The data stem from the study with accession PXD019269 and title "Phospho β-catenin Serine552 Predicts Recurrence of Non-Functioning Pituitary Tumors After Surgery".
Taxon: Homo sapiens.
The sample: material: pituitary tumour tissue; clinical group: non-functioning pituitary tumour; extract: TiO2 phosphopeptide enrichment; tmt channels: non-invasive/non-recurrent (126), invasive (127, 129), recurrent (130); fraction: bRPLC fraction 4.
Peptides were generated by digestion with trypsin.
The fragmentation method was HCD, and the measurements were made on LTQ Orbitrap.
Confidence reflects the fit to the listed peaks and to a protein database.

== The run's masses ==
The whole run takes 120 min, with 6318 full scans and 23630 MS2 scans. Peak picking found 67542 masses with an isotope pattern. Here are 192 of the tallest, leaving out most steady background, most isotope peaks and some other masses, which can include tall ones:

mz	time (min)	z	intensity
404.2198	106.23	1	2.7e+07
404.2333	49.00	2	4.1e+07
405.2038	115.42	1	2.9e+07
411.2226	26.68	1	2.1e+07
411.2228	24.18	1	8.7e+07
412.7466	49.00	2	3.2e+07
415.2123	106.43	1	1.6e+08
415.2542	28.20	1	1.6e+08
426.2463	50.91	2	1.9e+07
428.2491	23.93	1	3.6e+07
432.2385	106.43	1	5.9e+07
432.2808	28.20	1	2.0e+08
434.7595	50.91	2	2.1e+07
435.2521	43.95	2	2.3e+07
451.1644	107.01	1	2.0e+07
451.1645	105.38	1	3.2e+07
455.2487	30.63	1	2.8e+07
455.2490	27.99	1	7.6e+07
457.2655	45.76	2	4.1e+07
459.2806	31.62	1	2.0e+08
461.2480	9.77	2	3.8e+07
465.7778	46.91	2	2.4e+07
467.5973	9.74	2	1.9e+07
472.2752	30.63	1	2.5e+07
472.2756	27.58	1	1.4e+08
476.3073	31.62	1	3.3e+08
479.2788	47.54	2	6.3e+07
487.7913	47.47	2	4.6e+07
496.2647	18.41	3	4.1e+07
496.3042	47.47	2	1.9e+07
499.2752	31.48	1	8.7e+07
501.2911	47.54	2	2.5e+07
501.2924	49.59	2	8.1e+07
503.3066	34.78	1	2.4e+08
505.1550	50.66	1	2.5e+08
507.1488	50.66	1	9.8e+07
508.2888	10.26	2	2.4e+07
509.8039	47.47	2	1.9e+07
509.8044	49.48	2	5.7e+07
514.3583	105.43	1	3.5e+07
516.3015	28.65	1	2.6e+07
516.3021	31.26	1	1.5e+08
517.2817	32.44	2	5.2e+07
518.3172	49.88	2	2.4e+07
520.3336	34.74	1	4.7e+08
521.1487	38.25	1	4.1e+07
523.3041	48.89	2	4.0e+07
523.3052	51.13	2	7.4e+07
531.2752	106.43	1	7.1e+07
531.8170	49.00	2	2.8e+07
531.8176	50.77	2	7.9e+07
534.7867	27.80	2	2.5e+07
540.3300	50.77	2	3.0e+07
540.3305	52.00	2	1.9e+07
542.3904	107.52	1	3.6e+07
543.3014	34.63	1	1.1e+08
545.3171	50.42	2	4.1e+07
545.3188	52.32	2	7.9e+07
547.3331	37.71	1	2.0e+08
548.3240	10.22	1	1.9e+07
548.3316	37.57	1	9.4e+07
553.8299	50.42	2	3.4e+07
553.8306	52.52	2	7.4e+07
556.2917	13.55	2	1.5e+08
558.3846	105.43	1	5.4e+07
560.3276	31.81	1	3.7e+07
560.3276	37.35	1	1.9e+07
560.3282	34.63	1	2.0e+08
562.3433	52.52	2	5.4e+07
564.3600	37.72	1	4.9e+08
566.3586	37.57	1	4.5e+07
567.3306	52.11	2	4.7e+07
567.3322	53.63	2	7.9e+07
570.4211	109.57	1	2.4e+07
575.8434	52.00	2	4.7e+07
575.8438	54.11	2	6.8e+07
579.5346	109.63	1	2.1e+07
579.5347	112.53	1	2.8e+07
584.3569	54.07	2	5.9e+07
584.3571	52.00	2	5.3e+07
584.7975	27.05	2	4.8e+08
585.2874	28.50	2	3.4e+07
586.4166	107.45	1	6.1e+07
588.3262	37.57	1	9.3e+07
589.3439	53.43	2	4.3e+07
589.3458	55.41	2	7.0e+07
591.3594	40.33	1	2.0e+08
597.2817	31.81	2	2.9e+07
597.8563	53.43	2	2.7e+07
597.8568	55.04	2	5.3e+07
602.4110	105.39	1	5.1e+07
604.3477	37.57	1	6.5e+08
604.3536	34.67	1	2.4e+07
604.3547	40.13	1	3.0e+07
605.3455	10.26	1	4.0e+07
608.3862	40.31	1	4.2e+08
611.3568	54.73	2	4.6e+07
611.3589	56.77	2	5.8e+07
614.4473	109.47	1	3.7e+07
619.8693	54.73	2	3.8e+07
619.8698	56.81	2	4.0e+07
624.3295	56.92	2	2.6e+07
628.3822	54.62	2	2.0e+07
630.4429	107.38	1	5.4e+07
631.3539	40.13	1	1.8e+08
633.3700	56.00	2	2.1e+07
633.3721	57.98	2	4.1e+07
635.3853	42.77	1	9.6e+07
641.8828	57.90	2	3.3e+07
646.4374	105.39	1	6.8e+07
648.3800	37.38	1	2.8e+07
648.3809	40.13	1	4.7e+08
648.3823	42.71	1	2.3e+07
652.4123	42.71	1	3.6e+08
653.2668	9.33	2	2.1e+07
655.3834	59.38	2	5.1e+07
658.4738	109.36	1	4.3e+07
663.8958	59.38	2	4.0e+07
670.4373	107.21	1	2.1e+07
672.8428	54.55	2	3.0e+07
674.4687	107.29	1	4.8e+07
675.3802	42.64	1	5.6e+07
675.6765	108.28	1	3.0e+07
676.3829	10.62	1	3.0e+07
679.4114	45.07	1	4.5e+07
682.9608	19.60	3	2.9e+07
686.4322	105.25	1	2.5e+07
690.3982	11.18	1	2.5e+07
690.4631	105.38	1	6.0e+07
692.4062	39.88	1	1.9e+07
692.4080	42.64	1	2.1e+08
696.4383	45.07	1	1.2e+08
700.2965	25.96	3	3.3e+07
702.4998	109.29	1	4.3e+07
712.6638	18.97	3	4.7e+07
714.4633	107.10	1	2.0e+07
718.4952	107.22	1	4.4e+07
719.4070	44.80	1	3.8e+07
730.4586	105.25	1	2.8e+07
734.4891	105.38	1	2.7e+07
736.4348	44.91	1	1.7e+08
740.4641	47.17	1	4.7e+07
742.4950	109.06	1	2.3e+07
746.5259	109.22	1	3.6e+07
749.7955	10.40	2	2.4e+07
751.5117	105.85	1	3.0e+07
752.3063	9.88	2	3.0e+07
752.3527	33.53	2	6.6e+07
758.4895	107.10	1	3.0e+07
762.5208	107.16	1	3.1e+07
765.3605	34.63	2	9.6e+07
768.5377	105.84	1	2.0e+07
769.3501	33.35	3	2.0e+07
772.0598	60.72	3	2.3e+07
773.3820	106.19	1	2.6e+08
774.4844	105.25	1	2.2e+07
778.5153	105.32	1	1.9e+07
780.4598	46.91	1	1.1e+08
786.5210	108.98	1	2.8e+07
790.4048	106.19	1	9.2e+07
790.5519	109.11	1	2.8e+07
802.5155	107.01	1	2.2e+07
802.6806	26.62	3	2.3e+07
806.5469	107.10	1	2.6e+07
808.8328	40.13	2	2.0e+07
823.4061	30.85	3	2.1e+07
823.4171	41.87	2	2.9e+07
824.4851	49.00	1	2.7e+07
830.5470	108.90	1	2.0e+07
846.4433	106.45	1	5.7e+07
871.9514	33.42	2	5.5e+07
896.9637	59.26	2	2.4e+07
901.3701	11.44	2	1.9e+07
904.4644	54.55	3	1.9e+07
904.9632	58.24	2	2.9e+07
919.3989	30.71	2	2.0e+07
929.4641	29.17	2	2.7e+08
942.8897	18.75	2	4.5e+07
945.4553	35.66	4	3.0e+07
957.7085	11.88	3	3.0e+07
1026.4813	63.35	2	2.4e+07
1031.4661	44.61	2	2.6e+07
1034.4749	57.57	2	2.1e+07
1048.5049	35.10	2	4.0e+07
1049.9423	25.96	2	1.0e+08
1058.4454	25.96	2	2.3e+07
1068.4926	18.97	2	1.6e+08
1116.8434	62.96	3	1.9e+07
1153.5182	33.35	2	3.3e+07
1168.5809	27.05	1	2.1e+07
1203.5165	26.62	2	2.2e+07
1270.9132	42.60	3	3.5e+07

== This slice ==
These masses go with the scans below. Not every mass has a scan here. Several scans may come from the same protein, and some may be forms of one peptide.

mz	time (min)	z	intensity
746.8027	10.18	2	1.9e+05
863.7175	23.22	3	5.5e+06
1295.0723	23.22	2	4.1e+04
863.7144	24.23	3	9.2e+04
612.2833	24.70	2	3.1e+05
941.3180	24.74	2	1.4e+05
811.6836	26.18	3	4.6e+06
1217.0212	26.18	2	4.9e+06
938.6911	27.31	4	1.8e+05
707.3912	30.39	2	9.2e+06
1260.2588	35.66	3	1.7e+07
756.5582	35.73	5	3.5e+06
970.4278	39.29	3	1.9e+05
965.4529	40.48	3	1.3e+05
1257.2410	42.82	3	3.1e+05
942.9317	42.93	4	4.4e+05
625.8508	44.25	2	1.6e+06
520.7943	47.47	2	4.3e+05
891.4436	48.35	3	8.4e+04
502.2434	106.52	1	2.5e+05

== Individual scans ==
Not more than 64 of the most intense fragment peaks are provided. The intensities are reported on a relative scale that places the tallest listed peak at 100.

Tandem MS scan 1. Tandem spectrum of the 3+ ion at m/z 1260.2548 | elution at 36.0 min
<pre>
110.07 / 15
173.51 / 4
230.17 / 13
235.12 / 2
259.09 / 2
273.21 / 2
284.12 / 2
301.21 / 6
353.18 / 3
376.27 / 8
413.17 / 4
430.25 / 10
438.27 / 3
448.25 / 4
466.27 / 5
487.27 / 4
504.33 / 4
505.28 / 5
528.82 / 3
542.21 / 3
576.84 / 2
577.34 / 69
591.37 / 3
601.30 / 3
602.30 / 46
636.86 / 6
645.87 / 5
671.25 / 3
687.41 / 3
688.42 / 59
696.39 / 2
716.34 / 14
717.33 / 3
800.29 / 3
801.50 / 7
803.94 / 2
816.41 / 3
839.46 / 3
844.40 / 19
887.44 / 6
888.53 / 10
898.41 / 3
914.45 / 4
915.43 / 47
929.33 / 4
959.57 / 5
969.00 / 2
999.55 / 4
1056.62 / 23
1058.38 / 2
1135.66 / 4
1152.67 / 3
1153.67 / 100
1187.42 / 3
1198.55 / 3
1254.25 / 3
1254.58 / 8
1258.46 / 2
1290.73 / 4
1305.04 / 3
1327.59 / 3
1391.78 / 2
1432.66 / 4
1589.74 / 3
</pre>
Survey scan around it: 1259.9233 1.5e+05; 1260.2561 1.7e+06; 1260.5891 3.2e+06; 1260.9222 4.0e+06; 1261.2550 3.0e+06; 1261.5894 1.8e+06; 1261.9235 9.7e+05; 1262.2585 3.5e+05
Leading candidate: (+229.16)-AEGNNQAPGEEEEEEEEATNTHPPASLPSQK(+229.16) with an M+1 precursor
Estimated probability: 90%
Fragment ions:
mz,ion
110.07,immonium H
230.17,intact tag
235.12,HP internal
259.09,EE internal
273.21,a1
284.12,PGE internal
301.21,b1
353.18,PPAS internal
376.27,y1
413.17,PGEE internal
430.25,b2
466.27,PPASL internal
487.27,b3
504.33,y2
528.82,y8++
542.21,PGEEE internal
577.34,y9++
591.37,y3
636.86,y10-H2O++
645.87,y10++
671.25,PGEEEE internal
688.42,y4
696.39,y11++
801.50,y5
803.94,y13++
839.46,y14++
888.53,y6
914.45,b7
959.57,y7
1056.62,y8
1135.66,y9-H2O
1153.67,y9
1254.25,precursor-NH3+++
1254.58,precursor-NH3+++ isotope
1290.73,y10
1391.78,y11
1432.66,y24++

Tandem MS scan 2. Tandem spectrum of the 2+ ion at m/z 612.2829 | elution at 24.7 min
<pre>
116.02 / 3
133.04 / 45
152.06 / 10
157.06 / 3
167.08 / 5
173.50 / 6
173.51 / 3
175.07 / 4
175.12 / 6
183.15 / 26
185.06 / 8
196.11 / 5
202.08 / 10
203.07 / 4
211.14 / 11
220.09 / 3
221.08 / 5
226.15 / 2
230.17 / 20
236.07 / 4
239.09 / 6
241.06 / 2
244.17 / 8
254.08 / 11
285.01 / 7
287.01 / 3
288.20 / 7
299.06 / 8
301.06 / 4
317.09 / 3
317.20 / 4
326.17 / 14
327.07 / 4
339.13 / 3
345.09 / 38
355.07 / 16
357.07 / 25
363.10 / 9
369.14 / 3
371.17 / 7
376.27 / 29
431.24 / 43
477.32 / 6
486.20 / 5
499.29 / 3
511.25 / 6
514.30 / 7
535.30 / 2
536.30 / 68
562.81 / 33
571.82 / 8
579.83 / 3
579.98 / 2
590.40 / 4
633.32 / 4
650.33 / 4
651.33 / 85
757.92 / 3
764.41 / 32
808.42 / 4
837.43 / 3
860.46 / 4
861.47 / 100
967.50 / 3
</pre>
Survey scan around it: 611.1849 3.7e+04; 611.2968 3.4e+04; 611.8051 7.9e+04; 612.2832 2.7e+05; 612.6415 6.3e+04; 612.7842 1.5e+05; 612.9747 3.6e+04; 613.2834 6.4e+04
Leading candidate: DSC(+57.02)PLDC(+57.02)K(+229.16)
Estimated probability: 99%
Fragment ions:
mz,ion
133.04,immonium C(cam)
175.07,a2
183.15,PL-CO internal
185.06,b2-H2O
203.07,b2
211.14,PL internal
230.17,intact tag
326.17,PLD internal
345.09,b3-H2O
363.10,b3
371.17,C(+57.02)PL internal
376.27,y1
431.24,y5++
486.20,C(+57.02)PLD internal
511.25,y6++
536.30,y2
633.32,y3-H2O
651.33,y3
764.41,y4
861.47,y5

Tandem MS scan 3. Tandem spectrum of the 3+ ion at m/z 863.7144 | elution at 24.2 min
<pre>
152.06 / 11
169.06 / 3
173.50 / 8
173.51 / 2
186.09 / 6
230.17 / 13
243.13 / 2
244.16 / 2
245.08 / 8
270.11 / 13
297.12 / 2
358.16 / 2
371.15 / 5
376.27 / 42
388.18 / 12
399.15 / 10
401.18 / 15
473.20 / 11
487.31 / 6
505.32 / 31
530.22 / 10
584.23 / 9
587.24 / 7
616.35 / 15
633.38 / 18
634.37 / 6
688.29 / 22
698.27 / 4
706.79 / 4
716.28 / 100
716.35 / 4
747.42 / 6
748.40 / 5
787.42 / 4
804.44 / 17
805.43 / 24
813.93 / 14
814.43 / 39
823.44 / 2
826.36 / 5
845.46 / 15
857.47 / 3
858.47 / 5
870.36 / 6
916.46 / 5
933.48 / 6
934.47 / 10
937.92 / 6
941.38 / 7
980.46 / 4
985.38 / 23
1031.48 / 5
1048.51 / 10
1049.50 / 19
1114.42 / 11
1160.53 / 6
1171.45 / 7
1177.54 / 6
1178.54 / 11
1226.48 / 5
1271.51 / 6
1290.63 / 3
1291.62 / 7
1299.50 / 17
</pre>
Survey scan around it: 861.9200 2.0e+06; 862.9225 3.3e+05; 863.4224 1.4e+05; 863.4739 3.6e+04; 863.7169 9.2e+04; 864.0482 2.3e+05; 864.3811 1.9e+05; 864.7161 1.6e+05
Leading candidate: REDEGEPGDEGQLEDEGNQEK(+229.16)
Estimated probability: 99%
Fragment ions:
mz,ion
186.09,GQ internal
230.17,intact tag
243.13,LE internal
245.08,ED internal
270.11,PGD internal
358.16,LED internal
376.27,y1
399.15,EPGD internal
401.18,b3
487.31,y2-H2O
505.32,y2
530.22,b4
584.23,PGDEGQ internal
587.24,b5
616.35,y3-NH3
633.38,y3
688.29,a6
698.27,b6-H2O
706.79,b13++
716.28,b6
747.42,y4
787.42,y5-NH3
804.44,y5
870.36,b8
916.46,y6-NH3
933.48,y6
985.38,b9
1031.48,y7-NH3
1048.51,y7
1114.42,b10
1160.53,y8-NH3
1171.45,b11
1177.54,y8
1271.51,a12
1290.63,y9
1299.50,b12

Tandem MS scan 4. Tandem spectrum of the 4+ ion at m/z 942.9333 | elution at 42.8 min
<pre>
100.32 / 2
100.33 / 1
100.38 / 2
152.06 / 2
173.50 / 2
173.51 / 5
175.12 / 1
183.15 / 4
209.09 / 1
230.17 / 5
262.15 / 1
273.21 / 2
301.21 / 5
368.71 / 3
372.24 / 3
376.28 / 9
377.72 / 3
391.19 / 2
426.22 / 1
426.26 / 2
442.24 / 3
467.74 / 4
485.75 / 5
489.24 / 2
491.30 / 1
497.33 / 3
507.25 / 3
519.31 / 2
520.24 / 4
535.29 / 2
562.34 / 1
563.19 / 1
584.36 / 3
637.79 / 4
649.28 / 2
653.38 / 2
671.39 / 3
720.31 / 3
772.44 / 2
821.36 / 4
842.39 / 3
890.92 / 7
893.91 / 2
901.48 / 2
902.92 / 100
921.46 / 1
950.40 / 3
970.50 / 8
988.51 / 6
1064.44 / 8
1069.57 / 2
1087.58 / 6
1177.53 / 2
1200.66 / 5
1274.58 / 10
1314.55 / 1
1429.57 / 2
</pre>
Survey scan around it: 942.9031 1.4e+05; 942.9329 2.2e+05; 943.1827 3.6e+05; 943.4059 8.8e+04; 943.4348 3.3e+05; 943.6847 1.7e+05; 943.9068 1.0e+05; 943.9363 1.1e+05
Leading candidate: (+229.16)-APVSSTESVIQSNT(+79.97)PT(+79.97)PPPSQPLNETAEEESR
Estimated probability: 40%
Alternative assignments: (+229.16)-APVSSTESVIQS(+79.97)NTPT(+79.97)PPPSQPLNETAEEESR (prob. 30%); (+229.16)-APVSSTESVIQS(+79.97)NT(+79.97)PTPPPSQPLNETAEEESR (prob. 25%)
Fragment ions under the best match:
mz,ion
175.12,y1
230.17,intact tag
262.15,y2
273.21,a1
301.21,b1
391.19,y3
497.33,b3
507.25,PPPSQ internal
520.24,y4
584.36,b4
637.79,y11++
649.28,y5
653.38,b5-H2O
671.39,b5
720.31,y6
772.44,b6
821.36,y7
842.39,y15++
890.92,y16++
901.48,b7
950.40,y8
970.50,b8-H2O
988.51,b8
1064.44,y9
1069.57,b9-H2O
1087.58,b9
1177.53,y10
1200.66,b10
1274.58,y11

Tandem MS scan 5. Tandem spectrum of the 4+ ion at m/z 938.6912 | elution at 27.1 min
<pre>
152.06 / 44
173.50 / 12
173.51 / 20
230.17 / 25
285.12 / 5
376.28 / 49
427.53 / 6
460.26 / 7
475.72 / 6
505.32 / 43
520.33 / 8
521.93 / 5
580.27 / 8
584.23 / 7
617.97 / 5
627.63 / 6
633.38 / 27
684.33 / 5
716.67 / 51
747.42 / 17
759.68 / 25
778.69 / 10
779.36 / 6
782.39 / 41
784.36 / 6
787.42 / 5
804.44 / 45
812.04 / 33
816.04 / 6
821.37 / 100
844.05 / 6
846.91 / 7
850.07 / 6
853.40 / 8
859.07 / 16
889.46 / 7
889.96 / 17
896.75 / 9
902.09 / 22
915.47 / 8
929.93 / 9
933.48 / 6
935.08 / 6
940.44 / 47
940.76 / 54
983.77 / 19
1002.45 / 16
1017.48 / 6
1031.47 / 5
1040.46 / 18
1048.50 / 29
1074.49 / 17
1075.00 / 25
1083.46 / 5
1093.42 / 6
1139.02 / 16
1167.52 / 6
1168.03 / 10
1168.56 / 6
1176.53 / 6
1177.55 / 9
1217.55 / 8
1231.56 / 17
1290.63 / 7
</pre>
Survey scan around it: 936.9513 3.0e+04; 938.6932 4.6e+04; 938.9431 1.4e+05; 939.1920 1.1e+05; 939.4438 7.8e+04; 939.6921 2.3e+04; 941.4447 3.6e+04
Compared with scan 3, this peptide measures about 1162.61 Da heavier. The peaks in common include scan 3's y2, y3, y4, y5, y6, y7, y8 and y9.
Leading candidate: (+229.16)-TEC(+57.02)EGK(+229.16)REDEGEPGDEGQLEDEGNQEK(+229.16)
Estimated probability: 99%
Fragment ions:
mz,ion
230.17,intact tag
376.28,y1
460.26,b2
505.32,y2
521.93,b9+++
580.27,y8-H2O++
633.38,y3
716.67,b15+++
747.42,y4
759.68,b16+++
778.69,b17+++
782.39,b9++
787.42,y5-NH3
804.44,y5
821.37,b18+++
846.91,b10++
859.07,b19+++
902.09,b20+++
915.47,y6-H2O
933.48,y6
1002.45,b23+++
1031.47,y7-NH3
1040.46,b24+++
1048.50,y7
1074.49,b15++
1075.00,b15++ isotope
1139.02,b16++
1167.52,b17++
1177.55,y8
1231.56,b18++
1290.63,y9

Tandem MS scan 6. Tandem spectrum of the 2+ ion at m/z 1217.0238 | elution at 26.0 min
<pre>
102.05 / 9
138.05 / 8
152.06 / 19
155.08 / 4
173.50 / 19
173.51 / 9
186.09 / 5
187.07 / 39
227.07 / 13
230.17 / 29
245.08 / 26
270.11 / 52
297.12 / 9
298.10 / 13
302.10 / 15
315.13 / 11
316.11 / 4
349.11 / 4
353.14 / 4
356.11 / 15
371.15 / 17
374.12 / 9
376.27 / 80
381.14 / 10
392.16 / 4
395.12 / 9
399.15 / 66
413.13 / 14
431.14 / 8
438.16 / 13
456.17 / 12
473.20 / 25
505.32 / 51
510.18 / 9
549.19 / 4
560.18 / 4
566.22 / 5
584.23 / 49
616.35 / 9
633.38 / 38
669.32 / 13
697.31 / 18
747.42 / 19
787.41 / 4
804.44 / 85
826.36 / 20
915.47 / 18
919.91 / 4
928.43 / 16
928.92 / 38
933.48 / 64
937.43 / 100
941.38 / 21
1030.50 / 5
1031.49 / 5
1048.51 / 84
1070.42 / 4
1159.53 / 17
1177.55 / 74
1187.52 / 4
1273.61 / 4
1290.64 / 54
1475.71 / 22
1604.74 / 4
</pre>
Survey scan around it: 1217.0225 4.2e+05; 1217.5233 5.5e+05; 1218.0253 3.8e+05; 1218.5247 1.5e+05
Against scan 3, the neutral mass is about 156.09 Da lighter. The peaks in common include that scan's y2, y3, y4, y5, y6, y7, y8 and y9. Shifted by that mass: that scan's b6 to 560.18 (b5 here).
Leading candidate: EDEGEPGDEGQLEDEGNQEK(+229.16)
Estimated probability: 99%
Fragment ions:
mz,ion
102.05,a1
155.08,PG internal
186.09,GQ internal
187.07,EG internal
227.07,b2-H2O
230.17,intact tag
245.08,b2
270.11,PGD internal
297.12,EGQ-H2O internal
298.10,EGE-H2O internal
302.10,DEG internal
315.13,EGQ internal
316.11,EGE internal
356.11,b3-H2O
374.12,b3
376.27,y1
399.15,EPGD internal
413.13,b4-H2O
431.14,b4
456.17,PGDEG internal
505.32,y2
560.18,b5
584.23,PGDEGQ internal
616.35,y3-NH3
633.38,y3
747.42,y4
787.41,y5-NH3
804.44,y5
915.47,y6-H2O
928.43,y15-H2O++
928.92,y15-NH3++
933.48,y6
937.43,y15++
1030.50,y7-H2O
1031.49,y7-NH3
1048.51,y7
1159.53,y8-H2O
1177.55,y8
1273.61,y9-NH3
1290.64,y9
1475.71,y11

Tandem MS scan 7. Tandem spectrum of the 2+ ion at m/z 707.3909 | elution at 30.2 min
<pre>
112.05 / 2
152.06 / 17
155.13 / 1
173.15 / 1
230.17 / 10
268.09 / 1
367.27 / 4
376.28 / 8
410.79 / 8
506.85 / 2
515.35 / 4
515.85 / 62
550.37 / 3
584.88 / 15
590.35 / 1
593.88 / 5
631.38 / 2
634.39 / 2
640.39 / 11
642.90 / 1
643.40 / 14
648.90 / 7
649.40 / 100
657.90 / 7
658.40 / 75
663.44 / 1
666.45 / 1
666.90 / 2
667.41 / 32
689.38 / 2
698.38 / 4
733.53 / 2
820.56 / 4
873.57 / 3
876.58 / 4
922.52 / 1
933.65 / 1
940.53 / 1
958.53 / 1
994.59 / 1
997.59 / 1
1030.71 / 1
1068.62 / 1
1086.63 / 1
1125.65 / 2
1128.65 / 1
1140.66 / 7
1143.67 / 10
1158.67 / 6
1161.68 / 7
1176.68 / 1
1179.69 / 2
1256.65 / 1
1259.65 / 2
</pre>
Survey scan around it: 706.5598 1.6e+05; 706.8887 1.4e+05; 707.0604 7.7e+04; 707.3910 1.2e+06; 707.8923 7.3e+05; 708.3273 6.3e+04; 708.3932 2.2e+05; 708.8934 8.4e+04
Leading candidate: (+42.01)-SSS(+79.97)PLSK(+229.16)K(+229.16)
Estimated probability: 98%
Fragment ions:
mz,ion
230.17,intact tag
376.28,y1
506.85,y5-H2O++
515.85,y5++
550.37,y6-H3PO4++
590.35,y6-H2O++
593.88,y7-H3PO4++
658.40,precursor-H3PO4++
698.38,precursor-H2O++
733.53,y2
820.56,y3
933.65,y4
940.53,b7-H3PO4
1179.69,y6-H2O

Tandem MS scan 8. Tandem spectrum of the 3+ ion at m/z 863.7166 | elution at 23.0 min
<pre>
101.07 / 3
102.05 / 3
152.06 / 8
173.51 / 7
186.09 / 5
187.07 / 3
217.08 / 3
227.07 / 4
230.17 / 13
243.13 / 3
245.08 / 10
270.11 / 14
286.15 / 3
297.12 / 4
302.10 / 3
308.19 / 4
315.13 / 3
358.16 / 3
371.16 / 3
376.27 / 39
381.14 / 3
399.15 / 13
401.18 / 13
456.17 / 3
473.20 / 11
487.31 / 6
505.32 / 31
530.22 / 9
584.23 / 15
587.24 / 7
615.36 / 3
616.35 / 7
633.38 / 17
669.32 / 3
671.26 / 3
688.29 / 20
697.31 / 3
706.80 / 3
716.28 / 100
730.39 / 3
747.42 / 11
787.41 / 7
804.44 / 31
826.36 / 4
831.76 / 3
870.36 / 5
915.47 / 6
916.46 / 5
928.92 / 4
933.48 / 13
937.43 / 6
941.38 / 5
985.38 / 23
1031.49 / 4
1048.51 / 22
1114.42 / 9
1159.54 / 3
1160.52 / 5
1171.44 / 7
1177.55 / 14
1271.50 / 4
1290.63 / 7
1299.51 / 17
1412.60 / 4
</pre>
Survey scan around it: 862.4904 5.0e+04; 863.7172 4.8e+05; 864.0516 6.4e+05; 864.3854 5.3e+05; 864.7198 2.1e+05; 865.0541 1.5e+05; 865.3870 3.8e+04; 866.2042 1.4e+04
Same precursor as scan 3. Recurring here: that scan's y2, y3, y4, y5, y6, y7, y8 and y9.
Leading candidate: REDEGEPGDEGQLEDEGNQEK(+229.16)
Estimated probability: 99%
Fragment ions:
mz,ion
101.07,immonium Q
102.05,immonium E
186.09,GQ internal
187.07,EG internal
217.08,ED-CO internal
227.07,ED-H2O internal
230.17,intact tag
243.13,LE internal
245.08,ED internal
270.11,PGD internal
286.15,b2
297.12,EGQ-H2O internal
302.10,DEG internal
308.19,y3-H2O++
315.13,EGQ internal
358.16,LED internal
376.27,y1
399.15,EPGD internal
401.18,b3
456.17,PGDEG internal
487.31,y2-H2O
505.32,y2
530.22,b4
584.23,PGDEGQ internal
587.24,b5
615.36,y3-H2O
616.35,y3-NH3
633.38,y3
688.29,a6
706.80,b13++
716.28,b6
730.39,y4-NH3
747.42,y4
787.41,y5-NH3
804.44,y5
870.36,b8
915.47,y6-H2O
928.92,y15-NH3++
933.48,y6
937.43,y15++
985.38,b9
1031.49,y7-NH3
1048.51,y7
1114.42,b10
1159.54,y8-H2O
1160.52,y8-NH3
1171.44,b11
1177.55,y8
1290.63,y9
1299.51,b12
1412.60,b13

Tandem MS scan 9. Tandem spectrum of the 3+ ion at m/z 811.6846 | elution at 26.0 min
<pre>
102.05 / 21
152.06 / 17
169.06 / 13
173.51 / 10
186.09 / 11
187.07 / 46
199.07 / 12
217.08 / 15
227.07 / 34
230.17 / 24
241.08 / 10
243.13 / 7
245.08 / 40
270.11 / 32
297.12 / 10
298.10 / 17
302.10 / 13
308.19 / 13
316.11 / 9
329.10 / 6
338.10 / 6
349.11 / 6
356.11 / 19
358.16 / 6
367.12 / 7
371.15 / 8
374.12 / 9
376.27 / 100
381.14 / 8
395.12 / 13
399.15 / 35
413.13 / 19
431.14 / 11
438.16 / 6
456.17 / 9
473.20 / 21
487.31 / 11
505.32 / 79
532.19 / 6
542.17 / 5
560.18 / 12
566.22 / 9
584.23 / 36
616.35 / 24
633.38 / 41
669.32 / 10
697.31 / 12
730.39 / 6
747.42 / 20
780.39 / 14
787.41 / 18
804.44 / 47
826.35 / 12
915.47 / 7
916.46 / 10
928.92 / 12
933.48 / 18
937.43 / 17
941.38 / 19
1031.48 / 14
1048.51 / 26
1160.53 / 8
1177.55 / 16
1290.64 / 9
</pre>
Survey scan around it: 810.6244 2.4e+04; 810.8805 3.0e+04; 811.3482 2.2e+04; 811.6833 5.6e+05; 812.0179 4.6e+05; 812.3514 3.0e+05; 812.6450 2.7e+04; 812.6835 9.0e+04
The same neutral mass as scan 6, at another charge and at about the same time. Shared peaks include that scan's y3, y4, y5, y6, y7, y8, y9 and y15++.
Leading candidate: EDEGEPGDEGQLEDEGNQEK(+229.16)
Estimated probability: 99%
Fragment ions:
mz,ion
102.05,a1
169.06,EG-H2O internal
186.09,GQ internal
187.07,EG internal
217.08,a2
227.07,b2-H2O
230.17,intact tag
243.13,LE internal
245.08,b2
270.11,PGD internal
298.10,EGE-H2O internal
302.10,DEG internal
308.19,y3-H2O++
316.11,EGE internal
356.11,b3-H2O
358.16,LED internal
374.12,b3
376.27,y1
399.15,EPGD internal
413.13,b4-H2O
431.14,b4
456.17,PGDEG internal
487.31,y2-H2O
505.32,y2
532.19,a5
542.17,b5-H2O
560.18,b5
584.23,PGDEGQ internal
616.35,y3-NH3
633.38,y3
730.39,y4-NH3
747.42,y4
787.41,y5-NH3
804.44,y5
915.47,y6-H2O
916.46,y6-NH3
928.92,y15-NH3++
933.48,y6
937.43,y15++
1031.48,y7-NH3
1048.51,y7
1160.53,y8-NH3
1177.55,y8
1290.64,y9

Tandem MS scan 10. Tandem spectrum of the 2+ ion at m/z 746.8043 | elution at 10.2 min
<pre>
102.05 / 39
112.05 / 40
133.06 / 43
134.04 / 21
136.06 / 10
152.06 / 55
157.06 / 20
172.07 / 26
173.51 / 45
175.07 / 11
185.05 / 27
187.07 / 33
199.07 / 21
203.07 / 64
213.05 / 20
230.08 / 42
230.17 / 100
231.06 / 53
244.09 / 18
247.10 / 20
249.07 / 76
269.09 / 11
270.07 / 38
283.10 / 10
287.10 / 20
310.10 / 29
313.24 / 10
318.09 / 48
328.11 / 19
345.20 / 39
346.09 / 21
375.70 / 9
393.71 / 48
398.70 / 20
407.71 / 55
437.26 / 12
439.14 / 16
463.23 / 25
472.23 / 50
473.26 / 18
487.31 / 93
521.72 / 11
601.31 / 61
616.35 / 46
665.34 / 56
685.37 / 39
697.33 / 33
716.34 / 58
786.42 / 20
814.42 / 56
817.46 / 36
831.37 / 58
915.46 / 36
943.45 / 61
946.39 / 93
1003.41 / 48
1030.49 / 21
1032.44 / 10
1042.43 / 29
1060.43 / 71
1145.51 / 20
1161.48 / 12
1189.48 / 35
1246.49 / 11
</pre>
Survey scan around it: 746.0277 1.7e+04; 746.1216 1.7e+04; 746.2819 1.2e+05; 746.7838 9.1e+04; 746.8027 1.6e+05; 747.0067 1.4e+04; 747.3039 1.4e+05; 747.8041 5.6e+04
Leading candidate: (+229.16)-DQQDDDGGEGNN
Estimated probability: 99%
Fragment ions:
mz,ion
102.05,immonium E
133.06,y1
230.08,y2-NH3
230.17,intact tag
244.09,GGE internal
247.10,y2
287.10,y3-NH3
345.20,b1
346.09,DDD internal
473.26,b2
601.31,b3
716.34,b4
831.37,b5
946.39,b6
1003.41,b7
1032.44,a8
1042.43,b8-H2O
1060.43,b8
1161.48,a9
1189.48,b9
1246.49,b10

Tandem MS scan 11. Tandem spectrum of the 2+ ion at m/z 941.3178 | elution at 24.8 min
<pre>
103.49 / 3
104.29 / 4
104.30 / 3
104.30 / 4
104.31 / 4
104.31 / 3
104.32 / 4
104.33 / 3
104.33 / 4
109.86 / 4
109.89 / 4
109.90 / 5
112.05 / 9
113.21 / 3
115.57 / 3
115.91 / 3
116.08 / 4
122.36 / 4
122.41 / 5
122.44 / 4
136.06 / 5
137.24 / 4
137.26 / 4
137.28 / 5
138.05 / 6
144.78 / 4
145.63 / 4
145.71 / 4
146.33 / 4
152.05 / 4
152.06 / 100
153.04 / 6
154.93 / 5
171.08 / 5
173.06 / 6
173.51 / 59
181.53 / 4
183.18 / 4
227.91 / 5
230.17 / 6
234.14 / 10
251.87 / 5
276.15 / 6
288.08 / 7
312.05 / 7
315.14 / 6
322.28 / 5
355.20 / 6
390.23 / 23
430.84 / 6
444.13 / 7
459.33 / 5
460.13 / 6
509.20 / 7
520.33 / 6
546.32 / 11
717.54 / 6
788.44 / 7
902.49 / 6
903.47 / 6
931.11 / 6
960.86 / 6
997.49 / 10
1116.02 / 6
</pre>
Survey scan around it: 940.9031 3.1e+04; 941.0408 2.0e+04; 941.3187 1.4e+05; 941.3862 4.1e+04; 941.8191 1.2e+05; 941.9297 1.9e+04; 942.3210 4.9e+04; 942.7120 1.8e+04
Leading candidate: none found

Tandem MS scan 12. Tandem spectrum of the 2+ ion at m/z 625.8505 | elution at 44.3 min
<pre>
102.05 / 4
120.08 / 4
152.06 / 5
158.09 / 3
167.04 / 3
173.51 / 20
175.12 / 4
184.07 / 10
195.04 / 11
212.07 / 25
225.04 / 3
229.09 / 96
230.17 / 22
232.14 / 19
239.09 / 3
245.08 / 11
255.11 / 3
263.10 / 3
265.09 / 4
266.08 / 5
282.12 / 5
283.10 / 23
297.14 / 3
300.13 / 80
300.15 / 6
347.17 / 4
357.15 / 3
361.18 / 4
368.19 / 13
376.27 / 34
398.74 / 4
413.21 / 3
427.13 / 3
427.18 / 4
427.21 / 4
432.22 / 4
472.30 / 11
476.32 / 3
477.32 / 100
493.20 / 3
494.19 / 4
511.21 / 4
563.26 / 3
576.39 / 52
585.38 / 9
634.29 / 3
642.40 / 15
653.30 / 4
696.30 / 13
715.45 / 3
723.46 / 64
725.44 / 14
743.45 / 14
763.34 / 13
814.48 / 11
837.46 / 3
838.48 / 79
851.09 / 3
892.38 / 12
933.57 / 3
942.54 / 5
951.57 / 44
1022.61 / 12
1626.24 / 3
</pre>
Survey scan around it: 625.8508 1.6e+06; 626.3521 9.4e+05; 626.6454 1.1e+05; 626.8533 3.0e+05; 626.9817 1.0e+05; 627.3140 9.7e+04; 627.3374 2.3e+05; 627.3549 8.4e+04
Leading candidate: NNALDFVTK(+229.16)
Estimated probability: 99%
Fragment ions:
mz,ion
120.08,immonium F
212.07,b2-NH3
229.09,b2
230.17,intact tag
263.10,DF internal
282.12,b3-H2O
283.10,b3-NH3
300.13,b3
376.27,y1
413.21,b4
477.32,y2
511.21,b5-NH3
576.39,y3
723.46,y4
838.48,y5
951.57,y6
1022.61,y7

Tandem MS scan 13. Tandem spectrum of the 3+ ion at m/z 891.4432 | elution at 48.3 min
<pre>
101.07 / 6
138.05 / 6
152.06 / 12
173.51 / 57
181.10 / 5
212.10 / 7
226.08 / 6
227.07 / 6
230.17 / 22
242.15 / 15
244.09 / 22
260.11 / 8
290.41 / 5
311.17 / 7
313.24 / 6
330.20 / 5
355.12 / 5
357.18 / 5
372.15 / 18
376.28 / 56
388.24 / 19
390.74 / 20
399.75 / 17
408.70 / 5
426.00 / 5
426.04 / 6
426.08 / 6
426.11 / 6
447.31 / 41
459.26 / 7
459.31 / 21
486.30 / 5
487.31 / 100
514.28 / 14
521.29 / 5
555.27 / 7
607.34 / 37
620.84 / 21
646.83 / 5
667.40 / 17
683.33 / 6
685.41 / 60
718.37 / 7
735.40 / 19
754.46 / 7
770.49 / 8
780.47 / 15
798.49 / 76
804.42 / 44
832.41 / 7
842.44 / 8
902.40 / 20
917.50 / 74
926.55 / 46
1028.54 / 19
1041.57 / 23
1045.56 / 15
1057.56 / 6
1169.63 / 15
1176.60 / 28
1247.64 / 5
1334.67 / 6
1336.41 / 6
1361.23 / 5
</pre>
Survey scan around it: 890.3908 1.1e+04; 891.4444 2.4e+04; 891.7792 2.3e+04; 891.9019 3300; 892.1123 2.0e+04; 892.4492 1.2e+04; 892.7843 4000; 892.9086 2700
Leading candidate: (+229.16)-ASVPTIQDQASAMQLS(+79.97)QC(+57.02)AK(+229.16)
Estimated probability: 99%
Fragment ions:
mz,ion
101.07,immonium Q
230.17,intact tag
242.15,IQ internal
244.09,QD internal
260.11,MQ internal
357.18,IQD internal
372.15,QDQ internal
376.28,y1
388.24,b2
447.31,y2
459.26,y6-H3PO4++
459.31,a3
487.31,b3
555.27,PTIQD internal
607.34,y3
667.40,b5-H2O
683.33,PTIQDQ internal
685.41,b5
718.37,y4-NH3
735.40,y4
770.49,a6
780.47,b6-H2O
798.49,b6
804.42,y5-H3PO4
902.40,y5
917.50,y6-H3PO4
926.55,b7
1041.57,b8
1045.56,y7-H3PO4
1169.63,b9
1176.60,y8-H3PO4
1247.64,y9-H3PO4
1334.67,y10-H3PO4

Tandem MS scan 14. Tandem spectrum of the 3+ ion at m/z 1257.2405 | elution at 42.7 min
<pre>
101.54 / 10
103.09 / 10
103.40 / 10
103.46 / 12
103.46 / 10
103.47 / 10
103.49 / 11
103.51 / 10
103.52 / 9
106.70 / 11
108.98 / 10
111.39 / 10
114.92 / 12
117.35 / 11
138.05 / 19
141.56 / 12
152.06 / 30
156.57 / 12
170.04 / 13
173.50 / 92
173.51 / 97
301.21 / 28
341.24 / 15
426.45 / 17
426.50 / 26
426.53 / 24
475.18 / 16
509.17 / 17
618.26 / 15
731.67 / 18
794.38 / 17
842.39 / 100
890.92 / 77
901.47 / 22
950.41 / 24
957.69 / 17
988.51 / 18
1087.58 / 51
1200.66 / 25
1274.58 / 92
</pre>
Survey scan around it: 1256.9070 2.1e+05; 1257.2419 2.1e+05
Leading candidate: (+229.16)-APVSSTESVIQSNT(+79.97)PT(+79.97)PPPSQPLNETAEEESR with an M+1 precursor
Estimated probability: 45%
Alternative assignments: (+229.16)-APVSSTESVIQS(+79.97)NTPT(+79.97)PPPSQPLNETAEEESR with an M+1 precursor (prob. 25%); (+229.16)-APVSSTESVIQS(+79.97)NT(+79.97)PTPPPSQPLNETAEEESR with an M+1 precursor (prob. 20%)
Fragment ions under the best match:
mz,ion
301.21,b1
842.39,y15++
890.92,y16++
901.47,b7
950.41,y8
988.51,b8
1087.58,b9
1200.66,b10
1274.58,y11

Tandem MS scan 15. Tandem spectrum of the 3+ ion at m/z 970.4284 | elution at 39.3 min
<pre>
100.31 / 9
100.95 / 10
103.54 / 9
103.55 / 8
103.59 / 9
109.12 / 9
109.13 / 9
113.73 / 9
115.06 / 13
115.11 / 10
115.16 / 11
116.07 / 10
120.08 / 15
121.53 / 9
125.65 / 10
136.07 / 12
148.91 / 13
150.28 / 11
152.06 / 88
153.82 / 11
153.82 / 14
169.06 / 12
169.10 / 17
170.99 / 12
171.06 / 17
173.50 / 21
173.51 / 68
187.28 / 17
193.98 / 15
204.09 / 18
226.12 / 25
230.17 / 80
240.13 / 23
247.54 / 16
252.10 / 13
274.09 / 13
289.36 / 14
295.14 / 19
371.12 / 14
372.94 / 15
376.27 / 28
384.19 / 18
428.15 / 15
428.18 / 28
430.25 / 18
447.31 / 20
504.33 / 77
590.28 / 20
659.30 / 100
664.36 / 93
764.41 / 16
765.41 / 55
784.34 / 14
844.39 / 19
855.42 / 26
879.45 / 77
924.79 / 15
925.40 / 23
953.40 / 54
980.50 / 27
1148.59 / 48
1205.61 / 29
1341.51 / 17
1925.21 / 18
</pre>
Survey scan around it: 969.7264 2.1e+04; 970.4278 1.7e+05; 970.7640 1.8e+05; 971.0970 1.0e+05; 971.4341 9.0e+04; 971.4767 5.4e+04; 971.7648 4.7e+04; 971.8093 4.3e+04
Leading candidate: (+229.16)-EAC(+57.02)S(+79.97)PVSEGDEFSGPATNTC(+57.02)GAK(+229.16)
Estimated probability: 99%
Fragment ions:
mz,ion
120.08,immonium F
169.10,PA internal
226.12,GPA internal
230.17,intact tag
376.27,y1
384.19,PATN internal
430.25,b2
447.31,y2
504.33,y3
590.28,b3
659.30,b4-H3PO4
664.36,y4
765.41,y5
855.42,b6-H3PO4
879.45,y6
925.40,a6
953.40,b6
980.50,y7
1148.59,y9
1205.61,y10
1341.51,b10

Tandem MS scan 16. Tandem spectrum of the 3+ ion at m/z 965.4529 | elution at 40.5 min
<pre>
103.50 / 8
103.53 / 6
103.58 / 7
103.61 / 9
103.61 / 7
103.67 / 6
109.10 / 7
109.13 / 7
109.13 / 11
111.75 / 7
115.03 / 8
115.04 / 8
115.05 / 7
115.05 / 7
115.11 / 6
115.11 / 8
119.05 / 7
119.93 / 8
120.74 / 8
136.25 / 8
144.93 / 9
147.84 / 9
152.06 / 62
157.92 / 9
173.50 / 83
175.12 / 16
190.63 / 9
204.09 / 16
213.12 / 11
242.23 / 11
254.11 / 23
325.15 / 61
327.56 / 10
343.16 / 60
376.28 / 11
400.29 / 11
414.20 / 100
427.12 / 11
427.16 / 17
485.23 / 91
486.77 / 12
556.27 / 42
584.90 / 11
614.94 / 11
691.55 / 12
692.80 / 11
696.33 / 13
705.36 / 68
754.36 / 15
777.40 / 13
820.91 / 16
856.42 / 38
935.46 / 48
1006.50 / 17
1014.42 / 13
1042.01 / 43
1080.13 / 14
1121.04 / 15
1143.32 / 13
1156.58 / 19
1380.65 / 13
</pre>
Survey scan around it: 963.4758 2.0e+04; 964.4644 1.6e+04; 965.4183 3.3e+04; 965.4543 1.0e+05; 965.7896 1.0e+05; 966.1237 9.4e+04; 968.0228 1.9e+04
Leading candidate: (+42.01)-AASAAAASAAAASAASGSPGPGEGS(+79.97)AGGEK(+229.16)R
Estimated probability: 90%
Fragment ions:
mz,ion
115.05,GG internal
175.12,y1
254.11,b3-H2O
325.15,b4-H2O
343.16,b4
414.20,b5
485.23,b6
486.77,y8-H3PO4++
556.27,b7
696.33,b9-H2O
705.36,y13-H3PO4++
754.36,y13++
777.40,y15-H3PO4++
820.91,y16-H3PO4++
856.42,b11
935.46,y19-H3PO4++
1006.50,y21-H3PO4++
1042.01,y22-H3PO4++
1121.04,y24-H3PO4++

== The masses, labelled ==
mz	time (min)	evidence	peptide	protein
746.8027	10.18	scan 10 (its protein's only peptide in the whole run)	(+229.16)-DQQDDDGGEGNN	YWHAG (rests on one peptide)
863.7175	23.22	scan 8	REDEGEPGDEGQLEDEGNQEK(+229.16)	TCEAL5
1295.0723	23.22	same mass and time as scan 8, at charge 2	REDEGEPGDEGQLEDEGNQEK(+229.16)	TCEAL5
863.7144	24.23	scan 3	REDEGEPGDEGQLEDEGNQEK(+229.16)	TCEAL5
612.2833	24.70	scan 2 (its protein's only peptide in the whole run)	DSC(+57.02)PLDC(+57.02)K(+229.16)	SRSF3 (rests on one peptide)
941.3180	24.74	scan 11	unknown	-
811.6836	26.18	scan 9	EDEGEPGDEGQLEDEGNQEK(+229.16)	TCEAL5
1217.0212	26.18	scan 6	EDEGEPGDEGQLEDEGNQEK(+229.16)	TCEAL5
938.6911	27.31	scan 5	(+229.16)-TEC(+57.02)EGK(+229.16)REDEGEPGDEGQLEDEGNQEK(+229.16)	TCEAL5
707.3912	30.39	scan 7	(+42.01)-SSS(+79.97)PLSK(+229.16)K(+229.16)	UBA1
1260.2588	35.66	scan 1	(+229.16)-AEGNNQAPGEEEEEEEEATNTHPPASLPSQK(+229.16) with an M+1 precursor	CHGA
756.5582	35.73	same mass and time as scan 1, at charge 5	(+229.16)-AEGNNQAPGEEEEEEEEATNTHPPASLPSQK(+229.16) with an M+1 precursor	CHGA
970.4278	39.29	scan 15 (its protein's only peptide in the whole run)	(+229.16)-EAC(+57.02)S(+79.97)PVSEGDEFSGPATNTC(+57.02)GAK(+229.16)	SLC7A14 (rests on one peptide)
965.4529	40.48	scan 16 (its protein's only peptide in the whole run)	(+42.01)-AASAAAASAAAASAASGSPGPGEGS(+79.97)AGGEK(+229.16)R	TRIM28 (rests on one peptide)
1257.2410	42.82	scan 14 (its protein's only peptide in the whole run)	(+229.16)-APVSSTESVIQSNT(+79.97)PT(+79.97)PPPSQPLNETAEEESR with an M+1 precursor (site uncertain)	EML4 (rests on one peptide)
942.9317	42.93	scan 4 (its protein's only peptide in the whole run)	(+229.16)-APVSSTESVIQSNT(+79.97)PT(+79.97)PPPSQPLNETAEEESR (site uncertain)	EML4 (rests on one peptide)
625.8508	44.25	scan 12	NNALDFVTK(+229.16)	APOB
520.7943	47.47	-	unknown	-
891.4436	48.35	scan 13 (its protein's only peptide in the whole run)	(+229.16)-ASVPTIQDQASAMQLS(+79.97)QC(+57.02)AK(+229.16)	TLN1 (rests on one peptide)
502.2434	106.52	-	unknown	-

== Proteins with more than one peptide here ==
- Scans 3, 5, 6, 8 and 9: 3 peptides of Transcription elongation factor A protein-like 5 (TCEAL5, Q5H9L2). These scans cover residues 48-74 of its 206 residues.